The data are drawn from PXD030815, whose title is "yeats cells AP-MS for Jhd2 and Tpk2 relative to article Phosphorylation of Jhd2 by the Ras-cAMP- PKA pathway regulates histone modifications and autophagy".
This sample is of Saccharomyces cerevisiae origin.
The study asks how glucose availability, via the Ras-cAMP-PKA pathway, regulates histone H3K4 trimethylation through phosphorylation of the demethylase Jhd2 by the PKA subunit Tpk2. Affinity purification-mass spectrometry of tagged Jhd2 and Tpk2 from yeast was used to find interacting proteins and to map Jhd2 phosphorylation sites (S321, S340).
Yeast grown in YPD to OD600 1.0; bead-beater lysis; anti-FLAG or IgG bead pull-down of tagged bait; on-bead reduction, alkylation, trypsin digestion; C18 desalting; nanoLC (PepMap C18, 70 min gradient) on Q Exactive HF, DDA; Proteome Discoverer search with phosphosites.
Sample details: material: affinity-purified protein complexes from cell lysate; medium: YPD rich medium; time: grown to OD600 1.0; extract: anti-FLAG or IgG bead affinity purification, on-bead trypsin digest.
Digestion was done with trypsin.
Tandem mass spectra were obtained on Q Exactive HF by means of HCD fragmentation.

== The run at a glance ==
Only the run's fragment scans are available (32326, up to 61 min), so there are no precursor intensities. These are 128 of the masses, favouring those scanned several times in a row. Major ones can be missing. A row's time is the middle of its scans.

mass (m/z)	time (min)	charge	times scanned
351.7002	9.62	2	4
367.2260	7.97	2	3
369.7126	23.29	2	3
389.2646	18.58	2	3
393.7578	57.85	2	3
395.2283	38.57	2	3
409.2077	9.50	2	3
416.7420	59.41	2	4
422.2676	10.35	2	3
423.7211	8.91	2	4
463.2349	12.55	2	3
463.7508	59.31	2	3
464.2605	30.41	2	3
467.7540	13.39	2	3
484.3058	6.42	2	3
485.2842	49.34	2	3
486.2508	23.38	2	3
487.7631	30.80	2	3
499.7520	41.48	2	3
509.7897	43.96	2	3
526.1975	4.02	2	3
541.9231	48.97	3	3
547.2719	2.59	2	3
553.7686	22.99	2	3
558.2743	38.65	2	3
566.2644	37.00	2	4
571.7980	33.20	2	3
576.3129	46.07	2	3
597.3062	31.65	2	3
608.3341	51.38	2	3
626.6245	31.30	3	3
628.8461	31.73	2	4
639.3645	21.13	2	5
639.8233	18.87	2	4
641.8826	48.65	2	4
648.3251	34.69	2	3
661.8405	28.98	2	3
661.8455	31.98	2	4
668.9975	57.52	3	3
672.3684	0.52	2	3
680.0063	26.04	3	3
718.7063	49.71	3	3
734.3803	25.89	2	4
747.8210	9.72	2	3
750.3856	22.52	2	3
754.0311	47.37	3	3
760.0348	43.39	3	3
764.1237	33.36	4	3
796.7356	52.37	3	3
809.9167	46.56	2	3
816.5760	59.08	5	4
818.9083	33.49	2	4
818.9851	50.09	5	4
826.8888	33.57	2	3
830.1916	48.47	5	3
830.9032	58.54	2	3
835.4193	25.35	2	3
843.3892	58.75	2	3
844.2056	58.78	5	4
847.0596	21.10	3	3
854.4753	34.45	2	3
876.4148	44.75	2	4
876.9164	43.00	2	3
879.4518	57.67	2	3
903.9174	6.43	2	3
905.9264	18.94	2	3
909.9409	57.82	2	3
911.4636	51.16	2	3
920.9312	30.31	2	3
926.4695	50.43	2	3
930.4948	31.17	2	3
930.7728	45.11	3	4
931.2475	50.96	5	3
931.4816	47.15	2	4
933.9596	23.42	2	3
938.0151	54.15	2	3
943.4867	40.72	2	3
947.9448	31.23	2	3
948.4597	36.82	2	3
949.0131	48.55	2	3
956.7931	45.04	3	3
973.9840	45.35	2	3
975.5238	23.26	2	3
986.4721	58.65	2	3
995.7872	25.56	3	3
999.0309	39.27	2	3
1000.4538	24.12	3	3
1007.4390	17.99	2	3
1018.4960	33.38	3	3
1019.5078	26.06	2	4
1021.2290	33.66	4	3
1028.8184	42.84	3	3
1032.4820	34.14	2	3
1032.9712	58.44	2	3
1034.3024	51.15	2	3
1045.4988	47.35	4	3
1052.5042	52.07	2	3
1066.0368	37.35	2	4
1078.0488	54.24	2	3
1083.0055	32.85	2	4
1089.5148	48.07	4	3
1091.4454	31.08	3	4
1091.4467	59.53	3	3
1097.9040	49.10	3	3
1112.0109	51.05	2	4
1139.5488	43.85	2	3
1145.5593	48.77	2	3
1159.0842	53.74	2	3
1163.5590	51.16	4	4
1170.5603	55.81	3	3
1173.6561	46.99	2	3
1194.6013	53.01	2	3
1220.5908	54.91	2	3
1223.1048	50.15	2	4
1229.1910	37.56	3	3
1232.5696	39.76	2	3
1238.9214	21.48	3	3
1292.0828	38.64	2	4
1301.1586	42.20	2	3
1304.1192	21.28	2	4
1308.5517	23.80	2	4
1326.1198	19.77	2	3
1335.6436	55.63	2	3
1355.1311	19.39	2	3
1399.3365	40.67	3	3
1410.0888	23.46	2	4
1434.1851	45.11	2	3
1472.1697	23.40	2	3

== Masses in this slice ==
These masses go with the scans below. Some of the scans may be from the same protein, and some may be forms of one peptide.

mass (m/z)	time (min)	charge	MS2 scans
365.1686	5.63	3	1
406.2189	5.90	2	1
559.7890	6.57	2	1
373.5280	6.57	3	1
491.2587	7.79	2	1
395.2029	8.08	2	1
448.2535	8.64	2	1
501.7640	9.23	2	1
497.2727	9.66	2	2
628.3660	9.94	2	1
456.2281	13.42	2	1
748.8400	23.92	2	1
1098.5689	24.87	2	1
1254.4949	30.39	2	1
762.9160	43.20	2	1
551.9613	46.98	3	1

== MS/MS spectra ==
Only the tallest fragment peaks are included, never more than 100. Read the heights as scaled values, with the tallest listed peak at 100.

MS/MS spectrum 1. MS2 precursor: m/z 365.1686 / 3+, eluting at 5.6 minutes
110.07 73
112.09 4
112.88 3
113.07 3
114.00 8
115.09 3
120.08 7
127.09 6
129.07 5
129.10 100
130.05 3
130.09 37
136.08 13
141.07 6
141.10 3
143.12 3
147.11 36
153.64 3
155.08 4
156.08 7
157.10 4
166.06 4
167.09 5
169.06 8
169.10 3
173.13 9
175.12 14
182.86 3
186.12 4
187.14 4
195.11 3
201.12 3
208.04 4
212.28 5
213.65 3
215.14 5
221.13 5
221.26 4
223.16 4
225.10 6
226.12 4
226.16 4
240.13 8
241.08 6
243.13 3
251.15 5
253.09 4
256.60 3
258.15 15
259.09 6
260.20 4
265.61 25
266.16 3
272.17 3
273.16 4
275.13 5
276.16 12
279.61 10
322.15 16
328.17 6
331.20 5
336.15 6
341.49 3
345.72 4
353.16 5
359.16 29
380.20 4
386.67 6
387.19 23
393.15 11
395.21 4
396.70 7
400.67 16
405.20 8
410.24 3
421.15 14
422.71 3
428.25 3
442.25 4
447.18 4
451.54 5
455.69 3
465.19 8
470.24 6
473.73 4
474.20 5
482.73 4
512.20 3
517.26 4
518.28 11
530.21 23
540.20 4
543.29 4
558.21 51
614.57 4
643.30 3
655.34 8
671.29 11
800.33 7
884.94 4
Best hit: EGDHHIEEK
Est. probability: 99%
Protein: Ribosome-associated complex subunit SSZ1 (SSZ1, P38788)
What each peak is: imm. H at 110.07, y1-H2O at 129.10, y1-NH3 at 130.09, y1 at 147.11, b2-H2O at 169.06, internal IE-CO at 215.14, internal HI-CO at 223.16, internal DH-CO at 225.10, internal EE-H2O at 241.08, internal IE at 243.13, internal HI at 251.15, internal DH at 253.09, y2-H2O at 258.15, internal EE at 259.09, internal HH at 275.13, y2 at 276.16, b5-H2O++ at 279.61, y8+++ at 322.15, y5++ at 328.17, b6-H2O++ at 336.15, p-H2O+++ at 359.16, y3-H2O at 387.19, y6++ at 396.70, b7-H2O++ at 400.67, y3 at 405.20, b4-H2O at 421.15, internal GDHH at 447.18, b8-H2O++ at 465.19, y8-H2O++ at 473.73, b8++ at 474.20, y8++ at 482.73, internal HHIE at 517.26, y4 at 518.28, b5-H2O at 558.21, y5 at 655.34, b6-H2O at 671.29, b7-H2O at 800.33

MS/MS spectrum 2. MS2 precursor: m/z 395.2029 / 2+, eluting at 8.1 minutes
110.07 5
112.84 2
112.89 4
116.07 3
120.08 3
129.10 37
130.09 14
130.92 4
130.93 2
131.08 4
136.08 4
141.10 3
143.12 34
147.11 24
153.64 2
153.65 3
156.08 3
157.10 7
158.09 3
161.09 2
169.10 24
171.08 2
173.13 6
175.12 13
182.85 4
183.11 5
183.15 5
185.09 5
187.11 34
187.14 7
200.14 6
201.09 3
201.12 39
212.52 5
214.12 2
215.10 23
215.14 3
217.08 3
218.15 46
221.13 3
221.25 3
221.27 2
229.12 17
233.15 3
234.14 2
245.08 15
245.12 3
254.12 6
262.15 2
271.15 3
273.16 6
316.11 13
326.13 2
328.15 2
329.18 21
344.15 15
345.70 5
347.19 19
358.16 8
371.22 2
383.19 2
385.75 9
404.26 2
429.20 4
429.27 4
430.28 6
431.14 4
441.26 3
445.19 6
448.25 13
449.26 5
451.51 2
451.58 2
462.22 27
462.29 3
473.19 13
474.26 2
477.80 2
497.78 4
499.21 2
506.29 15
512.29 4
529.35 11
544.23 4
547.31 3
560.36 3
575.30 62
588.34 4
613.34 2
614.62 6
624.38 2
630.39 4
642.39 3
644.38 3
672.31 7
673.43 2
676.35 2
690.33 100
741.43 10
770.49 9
Best hit: VDLDEAK
Est. probability: 99%
Protein: Aspartate--tRNA ligase, cytoplasmic (DPS1, P04802)
What each peak is: y1-H2O at 129.10, y1-NH3 at 130.09, y1 at 147.11, a2 at 187.11, y2-H2O at 200.14, internal EA at 201.09, y2-NH3 at 201.12, b2 at 215.10, internal DE-CO at 217.08, y2 at 218.15, internal DL at 229.12, internal DE at 245.08, internal DEA at 316.11, y3-H2O at 329.18, internal DLD at 344.15, y3 at 347.19, internal LDE at 358.16, internal LDEA at 429.20, y4-NH3 at 445.19, y4 at 462.22, internal DLDE at 473.19, y5 at 575.30, y6 at 690.33

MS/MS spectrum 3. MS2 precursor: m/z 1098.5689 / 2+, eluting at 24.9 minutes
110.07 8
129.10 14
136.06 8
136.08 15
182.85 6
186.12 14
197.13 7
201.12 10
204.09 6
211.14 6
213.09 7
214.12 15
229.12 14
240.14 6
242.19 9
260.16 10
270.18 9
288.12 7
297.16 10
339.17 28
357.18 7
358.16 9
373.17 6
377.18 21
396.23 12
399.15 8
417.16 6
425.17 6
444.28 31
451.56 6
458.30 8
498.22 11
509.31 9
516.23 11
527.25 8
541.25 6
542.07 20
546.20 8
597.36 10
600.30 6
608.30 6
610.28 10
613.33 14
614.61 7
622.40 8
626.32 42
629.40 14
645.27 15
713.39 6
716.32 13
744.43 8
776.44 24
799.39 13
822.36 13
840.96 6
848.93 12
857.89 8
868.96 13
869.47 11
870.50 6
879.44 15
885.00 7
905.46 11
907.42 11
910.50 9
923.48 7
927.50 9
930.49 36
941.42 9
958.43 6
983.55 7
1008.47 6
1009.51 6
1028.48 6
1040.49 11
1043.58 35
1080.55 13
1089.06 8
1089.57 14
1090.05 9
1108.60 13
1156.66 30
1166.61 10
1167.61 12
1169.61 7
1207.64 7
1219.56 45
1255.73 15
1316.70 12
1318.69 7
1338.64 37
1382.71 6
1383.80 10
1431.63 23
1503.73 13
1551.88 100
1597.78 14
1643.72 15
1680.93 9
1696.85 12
Best hit: VEESAEPAQVILGEDGKPLSK
Est. probability: 99%
Protein: Aspartate--tRNA ligase, cytoplasmic (DPS1, P04802)
What each peak is: y1-H2O at 129.10, a2 at 201.12, b2 at 229.12, internal ESA at 288.12, internal PAQ at 297.16, b3 at 358.16, internal PAQV at 396.23, internal EESA at 417.16, y4 at 444.28, b5-H2O at 498.22, internal PAQVI at 509.31, b5 at 516.23, internal PAQVIL at 622.40, y6 at 629.40, b6 at 645.27, y7 at 744.43, y15++ at 776.44, y16++ at 840.96, y9 at 930.49, b9 at 941.42, b10 at 1040.49, y10 at 1043.58, p-H2O++ at 1089.57, y11 at 1156.66, y12 at 1255.73, y13 at 1383.80, y15 at 1551.88, y16 at 1680.93

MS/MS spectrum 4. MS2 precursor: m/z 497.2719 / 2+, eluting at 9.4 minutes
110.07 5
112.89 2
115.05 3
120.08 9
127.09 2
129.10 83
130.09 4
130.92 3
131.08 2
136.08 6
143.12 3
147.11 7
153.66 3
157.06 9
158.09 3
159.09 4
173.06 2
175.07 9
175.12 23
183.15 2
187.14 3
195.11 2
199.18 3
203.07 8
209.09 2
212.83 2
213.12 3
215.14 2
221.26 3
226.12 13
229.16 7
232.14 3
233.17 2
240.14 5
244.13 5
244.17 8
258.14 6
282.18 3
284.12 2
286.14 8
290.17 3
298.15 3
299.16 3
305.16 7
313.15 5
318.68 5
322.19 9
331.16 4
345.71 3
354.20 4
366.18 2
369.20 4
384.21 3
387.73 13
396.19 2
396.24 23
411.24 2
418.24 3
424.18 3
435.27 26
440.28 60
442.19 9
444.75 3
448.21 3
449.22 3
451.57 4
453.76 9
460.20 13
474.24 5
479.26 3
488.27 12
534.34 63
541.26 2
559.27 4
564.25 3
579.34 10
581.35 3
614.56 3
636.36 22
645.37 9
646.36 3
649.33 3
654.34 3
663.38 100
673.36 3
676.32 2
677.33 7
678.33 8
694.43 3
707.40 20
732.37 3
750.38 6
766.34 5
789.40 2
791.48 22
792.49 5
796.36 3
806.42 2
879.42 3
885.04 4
Best hit: SDKEVLFR
Est. probability: 99%
Protein: Aspartate--tRNA ligase, cytoplasmic (DPS1, P04802)
What each peak is: imm. F at 120.08, y1-NH3 at 158.09, a2 at 175.07, y1 at 175.12, b2 at 203.07, internal KE-H2O at 240.14, internal DK at 244.13, internal KE at 258.14, y2-NH3 at 305.16, b3-H2O at 313.15, y2 at 322.19, b3 at 331.16, y6-NH3++ at 387.73, y6++ at 396.24, y3-NH3 at 418.24, y3 at 435.27, b4-H2O at 442.19, y7-H2O++ at 444.75, y7++ at 453.76, b4 at 460.20, p-H2O++ at 488.27, y4 at 534.34, b5-H2O at 541.26, b5 at 559.27, y5-H2O at 645.37, y5 at 663.38, y6 at 791.48

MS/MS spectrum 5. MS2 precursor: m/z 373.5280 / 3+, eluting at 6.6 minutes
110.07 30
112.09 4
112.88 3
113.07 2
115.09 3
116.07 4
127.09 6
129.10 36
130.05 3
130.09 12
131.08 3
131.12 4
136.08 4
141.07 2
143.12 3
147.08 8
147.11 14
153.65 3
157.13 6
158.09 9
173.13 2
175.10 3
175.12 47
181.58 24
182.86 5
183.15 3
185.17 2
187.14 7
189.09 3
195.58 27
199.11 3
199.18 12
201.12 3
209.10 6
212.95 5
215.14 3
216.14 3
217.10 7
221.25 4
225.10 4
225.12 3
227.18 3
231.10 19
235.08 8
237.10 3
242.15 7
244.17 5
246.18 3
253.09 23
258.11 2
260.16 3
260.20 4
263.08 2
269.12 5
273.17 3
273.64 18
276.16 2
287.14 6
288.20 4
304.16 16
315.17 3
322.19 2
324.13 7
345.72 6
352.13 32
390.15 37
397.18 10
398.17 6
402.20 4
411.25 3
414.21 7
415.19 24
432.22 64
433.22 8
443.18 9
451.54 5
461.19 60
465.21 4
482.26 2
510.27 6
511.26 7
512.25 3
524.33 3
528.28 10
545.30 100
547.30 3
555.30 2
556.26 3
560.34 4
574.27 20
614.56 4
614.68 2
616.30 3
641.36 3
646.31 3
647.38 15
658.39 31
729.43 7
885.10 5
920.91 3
Best hit: HDHALLQER
Est. probability: 99%
Protein: Aspartate--tRNA ligase, cytoplasmic (DPS1, P04802)
What each peak is: imm. H at 110.07, imm. R-NH3 at 112.09, y1-NH3 at 158.09, y1 at 175.12, b3++ at 195.58, internal LL-CO at 199.18, internal HA at 209.10, a2 at 225.10, internal LL at 227.18, b4++ at 231.10, b2-H2O at 235.08, internal LQ at 242.15, b2 at 253.09, internal QE at 258.11, y2-NH3 at 287.14, y2 at 304.16, internal HAL at 322.19, internal DHA at 324.13, b3 at 390.15, y3-H2O at 414.21, y3-NH3 at 415.19, y3 at 432.22, b4-H2O at 443.18, b4 at 461.19, y8-H2O++ at 482.26, y4-NH3 at 528.28, y4 at 545.30, b5-H2O at 556.26, b5 at 574.27, y5-NH3 at 641.36, y5 at 658.39, y6 at 729.43

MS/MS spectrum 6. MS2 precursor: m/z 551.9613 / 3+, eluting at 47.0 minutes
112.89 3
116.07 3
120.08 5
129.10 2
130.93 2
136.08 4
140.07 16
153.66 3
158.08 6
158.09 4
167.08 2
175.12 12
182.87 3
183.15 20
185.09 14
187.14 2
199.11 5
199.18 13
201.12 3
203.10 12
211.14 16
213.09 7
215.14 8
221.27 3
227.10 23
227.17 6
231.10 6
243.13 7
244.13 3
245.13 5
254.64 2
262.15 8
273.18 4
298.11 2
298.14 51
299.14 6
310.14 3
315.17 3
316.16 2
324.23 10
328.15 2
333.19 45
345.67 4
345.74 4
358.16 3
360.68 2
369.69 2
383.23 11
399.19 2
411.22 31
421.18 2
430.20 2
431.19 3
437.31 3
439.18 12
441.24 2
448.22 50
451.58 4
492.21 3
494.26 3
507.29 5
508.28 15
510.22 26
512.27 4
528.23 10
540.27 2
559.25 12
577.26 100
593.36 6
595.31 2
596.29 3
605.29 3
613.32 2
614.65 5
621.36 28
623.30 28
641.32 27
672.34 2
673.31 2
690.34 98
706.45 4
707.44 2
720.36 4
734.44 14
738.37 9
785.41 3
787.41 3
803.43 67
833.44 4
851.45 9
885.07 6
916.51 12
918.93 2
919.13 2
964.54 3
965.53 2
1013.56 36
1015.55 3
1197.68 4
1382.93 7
Best hit: ETPEALPILLEDASR
Est. probability: 99%
Protein: Aspartate--tRNA ligase, cytoplasmic (DPS1, P04802)
What each peak is: y1-NH3 at 158.09, y1 at 175.12, internal LP-CO at 183.15, internal TP at 199.11, internal IL-CO at 199.18, a2 at 203.10, internal LP at 211.14, b2-H2O at 213.09, internal LE-CO at 215.14, internal PE at 227.10, internal IL at 227.17, b2 at 231.10, internal LE at 243.13, y2-NH3 at 245.13, y2 at 262.15, internal PEA at 298.14, b3-H2O at 310.14, internal LPI at 324.23, b3 at 328.15, y3 at 333.19, y6++ at 345.67, internal LED at 358.16, internal TPEA at 399.19, internal PEAL at 411.22, y4-H2O at 430.20, y4-NH3 at 431.19, internal LPIL at 437.31, b4-H2O at 439.18, y4 at 448.22, y9++ at 507.29, internal PEALP at 508.28, b5-H2O at 510.22, b5 at 528.23, y5-H2O at 559.25, y5 at 577.26, a6 at 613.32, internal PEALPI at 621.36, b6-H2O at 623.30, b6 at 641.32, y6-H2O at 672.34, y6-NH3 at 673.31, y6 at 690.34, b7-H2O at 720.36, b7 at 738.37, y7-H2O at 785.41, y7 at 803.43, b8-H2O at 833.44, b8 at 851.45, y8 at 916.51, b9 at 964.54, y9 at 1013.56, y11 at 1197.68

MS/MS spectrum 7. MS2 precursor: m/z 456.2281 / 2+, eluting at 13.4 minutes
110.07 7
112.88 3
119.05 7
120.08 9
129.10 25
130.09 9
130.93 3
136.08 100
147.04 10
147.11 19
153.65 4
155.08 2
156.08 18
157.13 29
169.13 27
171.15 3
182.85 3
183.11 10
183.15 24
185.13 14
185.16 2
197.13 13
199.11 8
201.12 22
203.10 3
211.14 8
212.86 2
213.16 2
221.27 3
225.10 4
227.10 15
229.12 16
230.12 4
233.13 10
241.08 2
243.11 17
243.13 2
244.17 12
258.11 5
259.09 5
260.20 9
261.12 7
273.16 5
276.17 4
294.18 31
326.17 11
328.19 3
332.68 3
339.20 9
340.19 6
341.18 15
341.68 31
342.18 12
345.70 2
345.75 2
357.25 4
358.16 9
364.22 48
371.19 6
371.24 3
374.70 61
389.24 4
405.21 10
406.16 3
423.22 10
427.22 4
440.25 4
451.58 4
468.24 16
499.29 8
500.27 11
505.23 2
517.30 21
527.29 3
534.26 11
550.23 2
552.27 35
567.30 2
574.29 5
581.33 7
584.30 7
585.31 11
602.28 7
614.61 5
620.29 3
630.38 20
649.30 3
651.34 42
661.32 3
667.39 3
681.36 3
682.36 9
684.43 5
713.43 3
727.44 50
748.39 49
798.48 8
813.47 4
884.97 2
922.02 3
Best hit: YPVEEFK
Est. probability: 99%
Protein: Aspartate--tRNA ligase, cytoplasmic (DPS1, P04802)
What each peak is: imm. F at 120.08, y1-H2O at 129.10, y1-NH3 at 130.09, imm. Y at 136.08, y1 at 147.11, a2 at 233.13, b2 at 261.12, y2-H2O at 276.17, y2 at 294.18, y5++ at 326.17, b3-H2O at 342.18, internal VEE at 358.16, y6++ at 374.70, y3-H2O at 405.21, internal EEF at 406.16, y3 at 423.22, internal VEEF at 505.23, y4-H2O at 534.26, y4 at 552.27, internal PVEEF at 602.28, y5 at 651.34, y6 at 748.39

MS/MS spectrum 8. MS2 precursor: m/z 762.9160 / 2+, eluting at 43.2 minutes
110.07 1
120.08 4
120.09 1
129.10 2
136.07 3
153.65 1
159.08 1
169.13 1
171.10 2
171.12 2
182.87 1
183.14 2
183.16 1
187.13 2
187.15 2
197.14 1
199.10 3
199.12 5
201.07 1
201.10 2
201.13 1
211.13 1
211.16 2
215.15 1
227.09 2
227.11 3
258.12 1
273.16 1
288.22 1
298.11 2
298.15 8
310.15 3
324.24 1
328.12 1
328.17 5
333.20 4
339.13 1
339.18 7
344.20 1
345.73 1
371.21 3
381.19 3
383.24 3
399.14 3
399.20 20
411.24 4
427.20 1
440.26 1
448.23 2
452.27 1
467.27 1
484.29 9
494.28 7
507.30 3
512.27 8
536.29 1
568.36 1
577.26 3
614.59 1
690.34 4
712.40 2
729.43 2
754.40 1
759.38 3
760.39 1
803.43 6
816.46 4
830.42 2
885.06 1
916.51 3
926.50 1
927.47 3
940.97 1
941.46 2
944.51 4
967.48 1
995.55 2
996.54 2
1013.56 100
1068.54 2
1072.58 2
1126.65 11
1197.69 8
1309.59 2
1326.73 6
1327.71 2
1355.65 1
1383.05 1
Against scan 6, this peptide measures about 129.04 Da lighter. Recurring here: scan 6's y5, y6, y7, y8, y9 and y11. Moved by the same mass: that scan's b6 to 512.27 (b5 here).
Best hit: TPEALPILLEDASR
Est. probability: 99%
Protein: Aspartate--tRNA ligase, cytoplasmic (DPS1, P04802)
What each peak is: b5 at 512.27, y5 at 577.26, y6 at 690.34, y13++ at 712.40, p-NH3++ at 754.40, y7 at 803.43, y8 at 916.51, y9-H2O at 995.55, y9-NH3 at 996.54, y9 at 1013.56, y10 at 1126.65, y11 at 1197.69, y12 at 1326.73

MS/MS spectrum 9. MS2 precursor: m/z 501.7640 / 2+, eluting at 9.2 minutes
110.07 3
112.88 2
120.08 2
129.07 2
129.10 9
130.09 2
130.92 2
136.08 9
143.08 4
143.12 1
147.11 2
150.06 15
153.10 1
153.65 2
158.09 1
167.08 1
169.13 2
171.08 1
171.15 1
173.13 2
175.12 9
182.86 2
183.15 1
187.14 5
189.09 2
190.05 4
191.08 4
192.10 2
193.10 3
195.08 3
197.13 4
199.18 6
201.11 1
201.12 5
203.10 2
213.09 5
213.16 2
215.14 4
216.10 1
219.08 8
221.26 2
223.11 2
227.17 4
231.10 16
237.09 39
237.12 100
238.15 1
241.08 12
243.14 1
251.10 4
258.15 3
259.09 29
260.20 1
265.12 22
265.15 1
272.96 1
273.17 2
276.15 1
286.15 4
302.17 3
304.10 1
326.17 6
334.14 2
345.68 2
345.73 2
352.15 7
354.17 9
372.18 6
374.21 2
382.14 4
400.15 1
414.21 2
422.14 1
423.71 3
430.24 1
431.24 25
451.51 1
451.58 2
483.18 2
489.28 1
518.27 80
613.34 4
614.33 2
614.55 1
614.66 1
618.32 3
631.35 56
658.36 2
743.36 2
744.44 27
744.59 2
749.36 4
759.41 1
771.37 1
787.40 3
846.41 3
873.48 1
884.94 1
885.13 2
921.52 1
Best hit: EEILSGAQR
Est. probability: 99%
Protein: Aspartate--tRNA ligase, cytoplasmic (DPS1, P04802)
What each peak is: internal GA at 129.07, y1-NH3 at 158.09, internal LS-CO at 173.13, y1 at 175.12, internal IL-CO at 199.18, internal LS at 201.12, internal EI-CO at 215.14, internal SGA at 216.10, internal IL at 227.17, a2 at 231.10, b2-H2O at 241.08, internal EI at 243.14, internal LSG at 258.15, b2 at 259.09, b3-H2O at 354.17, b3 at 372.18, y3 at 374.21, y4-NH3 at 414.21, y4 at 431.24, y5 at 518.27, y6-H2O at 613.34, y6-NH3 at 614.33, y6 at 631.35, y7 at 744.44, y8 at 873.48

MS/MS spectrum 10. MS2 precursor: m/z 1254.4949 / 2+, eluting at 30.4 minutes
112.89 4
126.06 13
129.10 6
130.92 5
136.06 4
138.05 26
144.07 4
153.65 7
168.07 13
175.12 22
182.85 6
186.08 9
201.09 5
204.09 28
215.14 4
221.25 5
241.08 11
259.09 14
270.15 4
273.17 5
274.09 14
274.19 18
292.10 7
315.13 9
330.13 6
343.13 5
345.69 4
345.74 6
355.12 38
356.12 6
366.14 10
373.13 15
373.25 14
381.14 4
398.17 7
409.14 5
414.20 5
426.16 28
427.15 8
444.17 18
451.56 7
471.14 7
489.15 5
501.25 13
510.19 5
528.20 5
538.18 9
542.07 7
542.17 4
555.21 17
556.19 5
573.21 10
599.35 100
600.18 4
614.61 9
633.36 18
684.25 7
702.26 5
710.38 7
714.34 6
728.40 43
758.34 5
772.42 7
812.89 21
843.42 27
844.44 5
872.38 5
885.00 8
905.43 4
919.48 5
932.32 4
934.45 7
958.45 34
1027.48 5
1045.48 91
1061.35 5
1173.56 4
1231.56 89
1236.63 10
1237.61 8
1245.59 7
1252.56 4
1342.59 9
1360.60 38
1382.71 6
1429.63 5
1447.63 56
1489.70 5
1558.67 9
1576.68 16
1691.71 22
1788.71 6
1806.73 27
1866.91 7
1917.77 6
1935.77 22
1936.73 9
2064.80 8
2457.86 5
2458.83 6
Best hit: EENAEEDDESEWSDDEPEVVR
Est. probability: 99%
Protein: Ribosome-associated complex subunit SSZ1 (SSZ1, P38788)
What each peak is: y1 at 175.12, internal AE at 201.09, b2-H2O at 241.08, b2 at 259.09, y2 at 274.19, internal ENA at 315.13, internal AEE at 330.13, b3-H2O at 355.12, b3 at 373.13, y3 at 373.25, b4-H2O at 426.16, b4-NH3 at 427.15, b4 at 444.17, internal EEDD at 489.15, b5-H2O at 555.21, b5-NH3 at 556.19, b5 at 573.21, y5 at 599.35, b6-H2O at 684.25, b6 at 702.26, y6-H2O at 710.38, y6 at 728.40, y7 at 843.42, b8 at 932.32, y8 at 958.45, y9 at 1045.48, b9 at 1061.35, y10 at 1231.56, y11-H2O at 1342.59, y11 at 1360.60, y12-H2O at 1429.63, y12 at 1447.63, y13-H2O at 1558.67, y13 at 1576.68, y14 at 1691.71, y15-H2O at 1788.71, y15 at 1806.73, y16-H2O at 1917.77, y16 at 1935.77, y17 at 2064.80

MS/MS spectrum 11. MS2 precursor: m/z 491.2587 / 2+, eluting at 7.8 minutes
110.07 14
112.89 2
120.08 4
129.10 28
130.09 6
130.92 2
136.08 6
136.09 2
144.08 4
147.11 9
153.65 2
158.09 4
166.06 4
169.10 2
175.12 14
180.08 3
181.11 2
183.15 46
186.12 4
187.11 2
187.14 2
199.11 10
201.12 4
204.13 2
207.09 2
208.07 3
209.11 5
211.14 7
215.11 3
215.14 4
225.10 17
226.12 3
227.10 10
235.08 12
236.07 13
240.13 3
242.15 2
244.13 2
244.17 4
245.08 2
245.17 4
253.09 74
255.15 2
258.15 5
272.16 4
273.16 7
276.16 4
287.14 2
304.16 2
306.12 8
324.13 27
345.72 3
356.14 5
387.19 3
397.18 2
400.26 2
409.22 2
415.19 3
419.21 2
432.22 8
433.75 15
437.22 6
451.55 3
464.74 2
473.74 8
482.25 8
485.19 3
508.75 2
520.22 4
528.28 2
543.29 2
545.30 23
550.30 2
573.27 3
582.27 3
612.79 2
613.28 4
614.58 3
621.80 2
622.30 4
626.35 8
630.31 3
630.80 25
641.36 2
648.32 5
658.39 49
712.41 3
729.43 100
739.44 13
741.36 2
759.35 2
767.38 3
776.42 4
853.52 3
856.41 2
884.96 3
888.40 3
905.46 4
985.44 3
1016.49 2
Relative to scan 5, this peptide measures about 137.06 Da lighter. Recurring here: that scan's y1, y2, y3, y4, y5 and y6. Shifted by that mass: that scan's b3 to 253.09 (b2 here), b4 to 324.13 (b3 here), b5 to 437.22 (b4 here).
Best hit: DHALLQER
Est. probability: 99%
Protein: Aspartate--tRNA ligase, cytoplasmic (DPS1, P04802)
What each peak is: imm. H at 110.07, y1-NH3 at 158.09, y1 at 175.12, internal HA-CO at 181.11, internal HA at 209.11, a2 at 225.10, b2-H2O at 235.08, internal LQ at 242.15, b2 at 253.09, y2-NH3 at 287.14, y2 at 304.16, b3-H2O at 306.12, b3 at 324.13, a4 at 409.22, y3-NH3 at 415.19, b4-H2O at 419.21, y3 at 432.22, y7++ at 433.75, b4 at 437.22, p-H2O++ at 482.25, y4-NH3 at 528.28, y4 at 545.30, b5 at 550.30, y5-NH3 at 641.36, y5 at 658.39, y6-NH3 at 712.41, y6 at 729.43

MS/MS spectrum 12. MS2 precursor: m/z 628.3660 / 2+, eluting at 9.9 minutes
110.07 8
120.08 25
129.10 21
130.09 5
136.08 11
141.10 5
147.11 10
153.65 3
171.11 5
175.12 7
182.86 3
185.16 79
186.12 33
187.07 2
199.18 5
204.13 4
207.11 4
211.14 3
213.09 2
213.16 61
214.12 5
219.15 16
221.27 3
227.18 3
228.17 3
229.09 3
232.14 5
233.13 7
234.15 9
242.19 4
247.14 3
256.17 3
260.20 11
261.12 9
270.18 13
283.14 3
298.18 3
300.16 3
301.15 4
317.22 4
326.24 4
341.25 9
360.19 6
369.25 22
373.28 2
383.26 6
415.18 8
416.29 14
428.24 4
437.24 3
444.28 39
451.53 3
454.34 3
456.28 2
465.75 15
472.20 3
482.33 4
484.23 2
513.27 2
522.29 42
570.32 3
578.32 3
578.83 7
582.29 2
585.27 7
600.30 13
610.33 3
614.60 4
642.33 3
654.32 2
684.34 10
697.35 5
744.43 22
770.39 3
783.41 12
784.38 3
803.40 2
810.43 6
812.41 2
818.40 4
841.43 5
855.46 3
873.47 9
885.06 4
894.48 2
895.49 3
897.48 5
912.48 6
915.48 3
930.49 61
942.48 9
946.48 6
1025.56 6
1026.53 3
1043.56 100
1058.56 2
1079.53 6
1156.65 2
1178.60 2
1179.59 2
Compared with scan 3, this peptide measures about 940.41 Da lighter. The peaks in common include that scan's y4, y7, y9 and y11.
Best hit: VILGEDGKPLSK
Est. probability: 99%
Protein: Aspartate--tRNA ligase, cytoplasmic (DPS1, P04802)
What each peak is: y1-H2O at 129.10, y1-NH3 at 130.09, y1 at 147.11, internal LG at 171.11, a2 at 185.16, internal GK at 186.12, internal GE at 187.07, internal IL-CO at 199.18, internal PL at 211.14, b2 at 213.16, internal IL at 227.18, y2 at 234.15, internal PLS at 298.18, internal LGE at 300.16, internal DGK at 301.15, b3 at 326.24, b4 at 383.26, internal LGED at 415.18, y8++ at 437.24, y4 at 444.28, y9++ at 465.75, y10++ at 522.29, y11-NH3++ at 570.32, y11++ at 578.83, y7 at 744.43, y8-H2O at 855.46, y8 at 873.47, y9-H2O at 912.48, y9 at 930.49, y10-H2O at 1025.56, y11 at 1156.65

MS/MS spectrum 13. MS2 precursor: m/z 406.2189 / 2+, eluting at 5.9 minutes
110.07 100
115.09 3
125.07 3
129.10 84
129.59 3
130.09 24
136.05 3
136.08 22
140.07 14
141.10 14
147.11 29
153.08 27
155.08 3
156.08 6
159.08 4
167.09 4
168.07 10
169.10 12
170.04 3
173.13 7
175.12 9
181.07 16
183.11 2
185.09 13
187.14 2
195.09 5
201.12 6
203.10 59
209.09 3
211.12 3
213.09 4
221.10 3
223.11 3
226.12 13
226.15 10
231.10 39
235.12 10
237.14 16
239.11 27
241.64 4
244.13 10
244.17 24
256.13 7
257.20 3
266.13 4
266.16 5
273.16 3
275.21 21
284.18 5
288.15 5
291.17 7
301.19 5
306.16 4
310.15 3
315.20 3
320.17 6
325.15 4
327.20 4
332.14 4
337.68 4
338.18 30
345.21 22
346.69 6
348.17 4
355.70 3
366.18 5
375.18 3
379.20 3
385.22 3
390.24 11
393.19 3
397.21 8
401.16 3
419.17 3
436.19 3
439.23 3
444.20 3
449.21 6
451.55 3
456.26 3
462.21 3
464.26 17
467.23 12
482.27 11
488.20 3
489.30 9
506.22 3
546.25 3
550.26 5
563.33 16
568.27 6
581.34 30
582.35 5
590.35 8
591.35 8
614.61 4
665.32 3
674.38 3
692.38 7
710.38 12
Best hit: TEVHTPK
Est. probability: 99%
Protein: Aspartate--tRNA ligase, cytoplasmic (DPS1, P04802)
What each peak is: imm. H at 110.07, y1-H2O at 129.10, y1-NH3 at 130.09, y1 at 147.11, a2 at 203.10, internal HT-CO at 211.12, b2-H2O at 213.09, internal HT-H2O at 221.10, y2-H2O at 226.15, b2 at 231.10, internal VH at 237.14, internal HT at 239.11, y4++ at 241.64, y2 at 244.17, y5++ at 291.17, internal VHT-H2O at 320.17, y3-H2O at 327.20, internal VHT at 338.18, y3 at 345.21, y6-H2O++ at 346.69, internal EVH-H2O at 348.17, y6++ at 355.70, internal EVH at 366.18, p-H2O++ at 397.21, a4 at 439.23, b4-H2O at 449.21, y4-H2O at 464.26, b4 at 467.23, y4 at 482.27, b5-H2O at 550.26, y5-H2O at 563.33, b5 at 568.27, y5 at 581.34, b6 at 665.32, y6 at 710.38

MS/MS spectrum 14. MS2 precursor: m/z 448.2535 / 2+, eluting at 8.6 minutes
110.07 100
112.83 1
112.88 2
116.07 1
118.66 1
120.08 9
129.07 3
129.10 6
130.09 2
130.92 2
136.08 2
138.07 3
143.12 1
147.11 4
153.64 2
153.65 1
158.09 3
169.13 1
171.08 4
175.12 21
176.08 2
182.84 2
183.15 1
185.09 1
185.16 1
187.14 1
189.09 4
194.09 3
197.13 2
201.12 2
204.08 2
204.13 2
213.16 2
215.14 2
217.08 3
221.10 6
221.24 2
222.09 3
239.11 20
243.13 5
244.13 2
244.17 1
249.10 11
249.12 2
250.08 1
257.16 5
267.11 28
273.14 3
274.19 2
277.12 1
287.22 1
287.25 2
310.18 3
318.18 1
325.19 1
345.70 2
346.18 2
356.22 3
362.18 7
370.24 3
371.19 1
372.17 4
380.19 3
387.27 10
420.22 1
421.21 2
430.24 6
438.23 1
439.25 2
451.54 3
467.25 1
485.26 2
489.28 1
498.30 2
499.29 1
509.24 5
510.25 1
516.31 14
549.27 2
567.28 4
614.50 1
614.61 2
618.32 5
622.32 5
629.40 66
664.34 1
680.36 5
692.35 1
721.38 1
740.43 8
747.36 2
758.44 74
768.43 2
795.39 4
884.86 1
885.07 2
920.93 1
Best hit: HEIELVR
Est. probability: 99%
Protein: Aspartate--tRNA ligase, cytoplasmic (DPS1, P04802)
What each peak is: imm. H at 110.07, y1-NH3 at 158.09, y1 at 175.12, internal EI-CO at 215.14, a2 at 239.11, internal EI at 243.13, b2-H2O at 249.10, y2-NH3 at 257.16, b2 at 267.11, y2 at 274.19, internal IEL at 356.22, b3-H2O at 362.18, y3-NH3 at 370.24, internal EIE at 372.17, b3 at 380.19, y3 at 387.27, p-H2O++ at 439.25, internal EIEL at 485.26, y4-H2O at 498.30, y4-NH3 at 499.29, b4 at 509.24, y4 at 516.31, b5 at 622.32, y5 at 629.40, b6 at 721.38, y6-H2O at 740.43, y6 at 758.44

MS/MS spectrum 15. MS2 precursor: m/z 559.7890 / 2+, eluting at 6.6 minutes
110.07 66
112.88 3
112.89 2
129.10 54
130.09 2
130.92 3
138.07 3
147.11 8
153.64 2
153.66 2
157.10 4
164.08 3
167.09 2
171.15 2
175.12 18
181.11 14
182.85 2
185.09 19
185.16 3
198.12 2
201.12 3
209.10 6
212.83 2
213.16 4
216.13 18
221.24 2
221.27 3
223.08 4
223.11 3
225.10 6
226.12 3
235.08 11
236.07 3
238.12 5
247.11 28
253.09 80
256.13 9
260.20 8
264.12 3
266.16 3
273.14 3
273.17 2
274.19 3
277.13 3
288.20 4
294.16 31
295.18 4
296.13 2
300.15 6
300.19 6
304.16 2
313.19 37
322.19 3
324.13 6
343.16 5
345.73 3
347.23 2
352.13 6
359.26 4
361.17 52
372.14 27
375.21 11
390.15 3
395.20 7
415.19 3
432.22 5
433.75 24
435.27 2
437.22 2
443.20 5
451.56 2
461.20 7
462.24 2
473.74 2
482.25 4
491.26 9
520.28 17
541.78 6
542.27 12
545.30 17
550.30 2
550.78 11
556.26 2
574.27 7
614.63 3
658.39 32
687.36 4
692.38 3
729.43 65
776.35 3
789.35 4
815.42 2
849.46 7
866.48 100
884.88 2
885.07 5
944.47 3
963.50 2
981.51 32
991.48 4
Same neutral mass as scan 5, in a different charge state and at about the same time. Shared peaks include scan 5's b3, b5, y1, y2, y3, y4, y5 and y6.
Best hit: HDHALLQER
Est. probability: 99%
Protein: Aspartate--tRNA ligase, cytoplasmic (DPS1, P04802)
What each peak is: imm. H at 110.07, y1 at 175.12, internal HA-CO at 181.11, internal HA at 209.10, a2 at 225.10, b2-H2O at 235.08, b2 at 253.09, y2 at 304.16, internal HAL at 322.19, internal DHA at 324.13, b3-H2O at 372.14, b3 at 390.15, y3 at 432.22, y7++ at 433.75, internal HALL at 435.27, internal DHAL at 437.22, y8-H2O++ at 482.25, y8++ at 491.26, y4 at 545.30, p-H2O++ at 550.78, b5-H2O at 556.26, b5 at 574.27, y5 at 658.39, b6 at 687.36, y6 at 729.43, b7 at 815.42, y7-NH3 at 849.46, y7 at 866.48, y8-H2O at 963.50, y8 at 981.51

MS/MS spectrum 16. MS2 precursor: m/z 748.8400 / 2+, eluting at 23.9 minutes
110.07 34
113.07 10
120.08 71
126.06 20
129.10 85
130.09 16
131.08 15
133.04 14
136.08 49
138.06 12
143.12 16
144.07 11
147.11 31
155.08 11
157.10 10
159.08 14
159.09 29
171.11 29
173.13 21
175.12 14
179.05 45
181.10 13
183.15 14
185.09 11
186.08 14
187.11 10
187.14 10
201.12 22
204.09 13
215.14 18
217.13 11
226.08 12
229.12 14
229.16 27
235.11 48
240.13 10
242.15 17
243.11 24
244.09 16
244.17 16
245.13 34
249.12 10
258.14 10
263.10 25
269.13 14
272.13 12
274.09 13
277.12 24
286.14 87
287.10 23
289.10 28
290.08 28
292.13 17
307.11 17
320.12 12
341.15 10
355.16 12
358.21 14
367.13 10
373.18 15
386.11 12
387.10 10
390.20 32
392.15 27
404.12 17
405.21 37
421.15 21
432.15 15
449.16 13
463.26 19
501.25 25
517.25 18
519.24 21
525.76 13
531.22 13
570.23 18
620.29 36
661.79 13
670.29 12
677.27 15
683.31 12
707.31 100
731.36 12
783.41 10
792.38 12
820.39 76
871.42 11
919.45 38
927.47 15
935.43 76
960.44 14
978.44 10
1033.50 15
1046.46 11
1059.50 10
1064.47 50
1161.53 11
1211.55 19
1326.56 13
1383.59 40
Best hit: IGDFEDLSTENEK
Est. probability: 99%
Protein: Aspartate--tRNA ligase, cytoplasmic (DPS1, P04802)
What each peak is: imm. F at 120.08, y1-H2O at 129.10, y1-NH3 at 130.09, a2 at 143.12, y1 at 147.11, b2 at 171.11, a3 at 258.14, b3 at 286.14, internal GDF at 320.12, y3-NH3 at 373.18, y3 at 390.20, internal DFE at 392.15, internal GDFE at 449.16, y4 at 519.24, y5 at 620.29, b6 at 677.27, y6 at 707.31, y8 at 935.43, b9-H2O at 960.44, b9 at 978.44, y9-H2O at 1046.46, y9 at 1064.47, y10 at 1211.55, y11 at 1326.56, y12 at 1383.59

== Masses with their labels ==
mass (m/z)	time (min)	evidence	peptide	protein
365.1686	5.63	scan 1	EGDHHIEEK	SSZ1
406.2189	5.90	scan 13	TEVHTPK	DPS1
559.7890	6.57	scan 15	HDHALLQER	DPS1
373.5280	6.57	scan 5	HDHALLQER	DPS1
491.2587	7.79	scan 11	DHALLQER	DPS1
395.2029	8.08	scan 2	VDLDEAK	DPS1
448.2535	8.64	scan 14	HEIELVR	DPS1
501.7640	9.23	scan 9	EEILSGAQR	DPS1
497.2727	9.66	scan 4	SDKEVLFR	DPS1
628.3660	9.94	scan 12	VILGEDGKPLSK	DPS1
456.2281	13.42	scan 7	YPVEEFK	DPS1
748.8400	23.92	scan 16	IGDFEDLSTENEK	DPS1
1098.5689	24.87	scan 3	VEESAEPAQVILGEDGKPLSK	DPS1
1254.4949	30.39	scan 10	EENAEEDDESEWSDDEPEVVR	SSZ1
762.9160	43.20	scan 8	TPEALPILLEDASR	DPS1
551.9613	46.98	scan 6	ETPEALPILLEDASR	DPS1

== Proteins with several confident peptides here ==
- Scans 1 and 10: 2 peptides of Ribosome-associated complex subunit SSZ1 (SSZ1, P38788). These scans cover residues 452-460 and 468-488 of its 538 residues.
- Scans 2, 3, 4, 5, 6, 7, 8, 9, 11, 12, 13, 14, 15 and 16: 13 peptides of Aspartate--tRNA ligase, cytoplasmic (DPS1, P04802). These scans cover residues 11-31, 97-103, 105-112, 199-213, 268-274, 375-381, 384-390, 416-428, 477-485 and 487-495 of its 557 residues.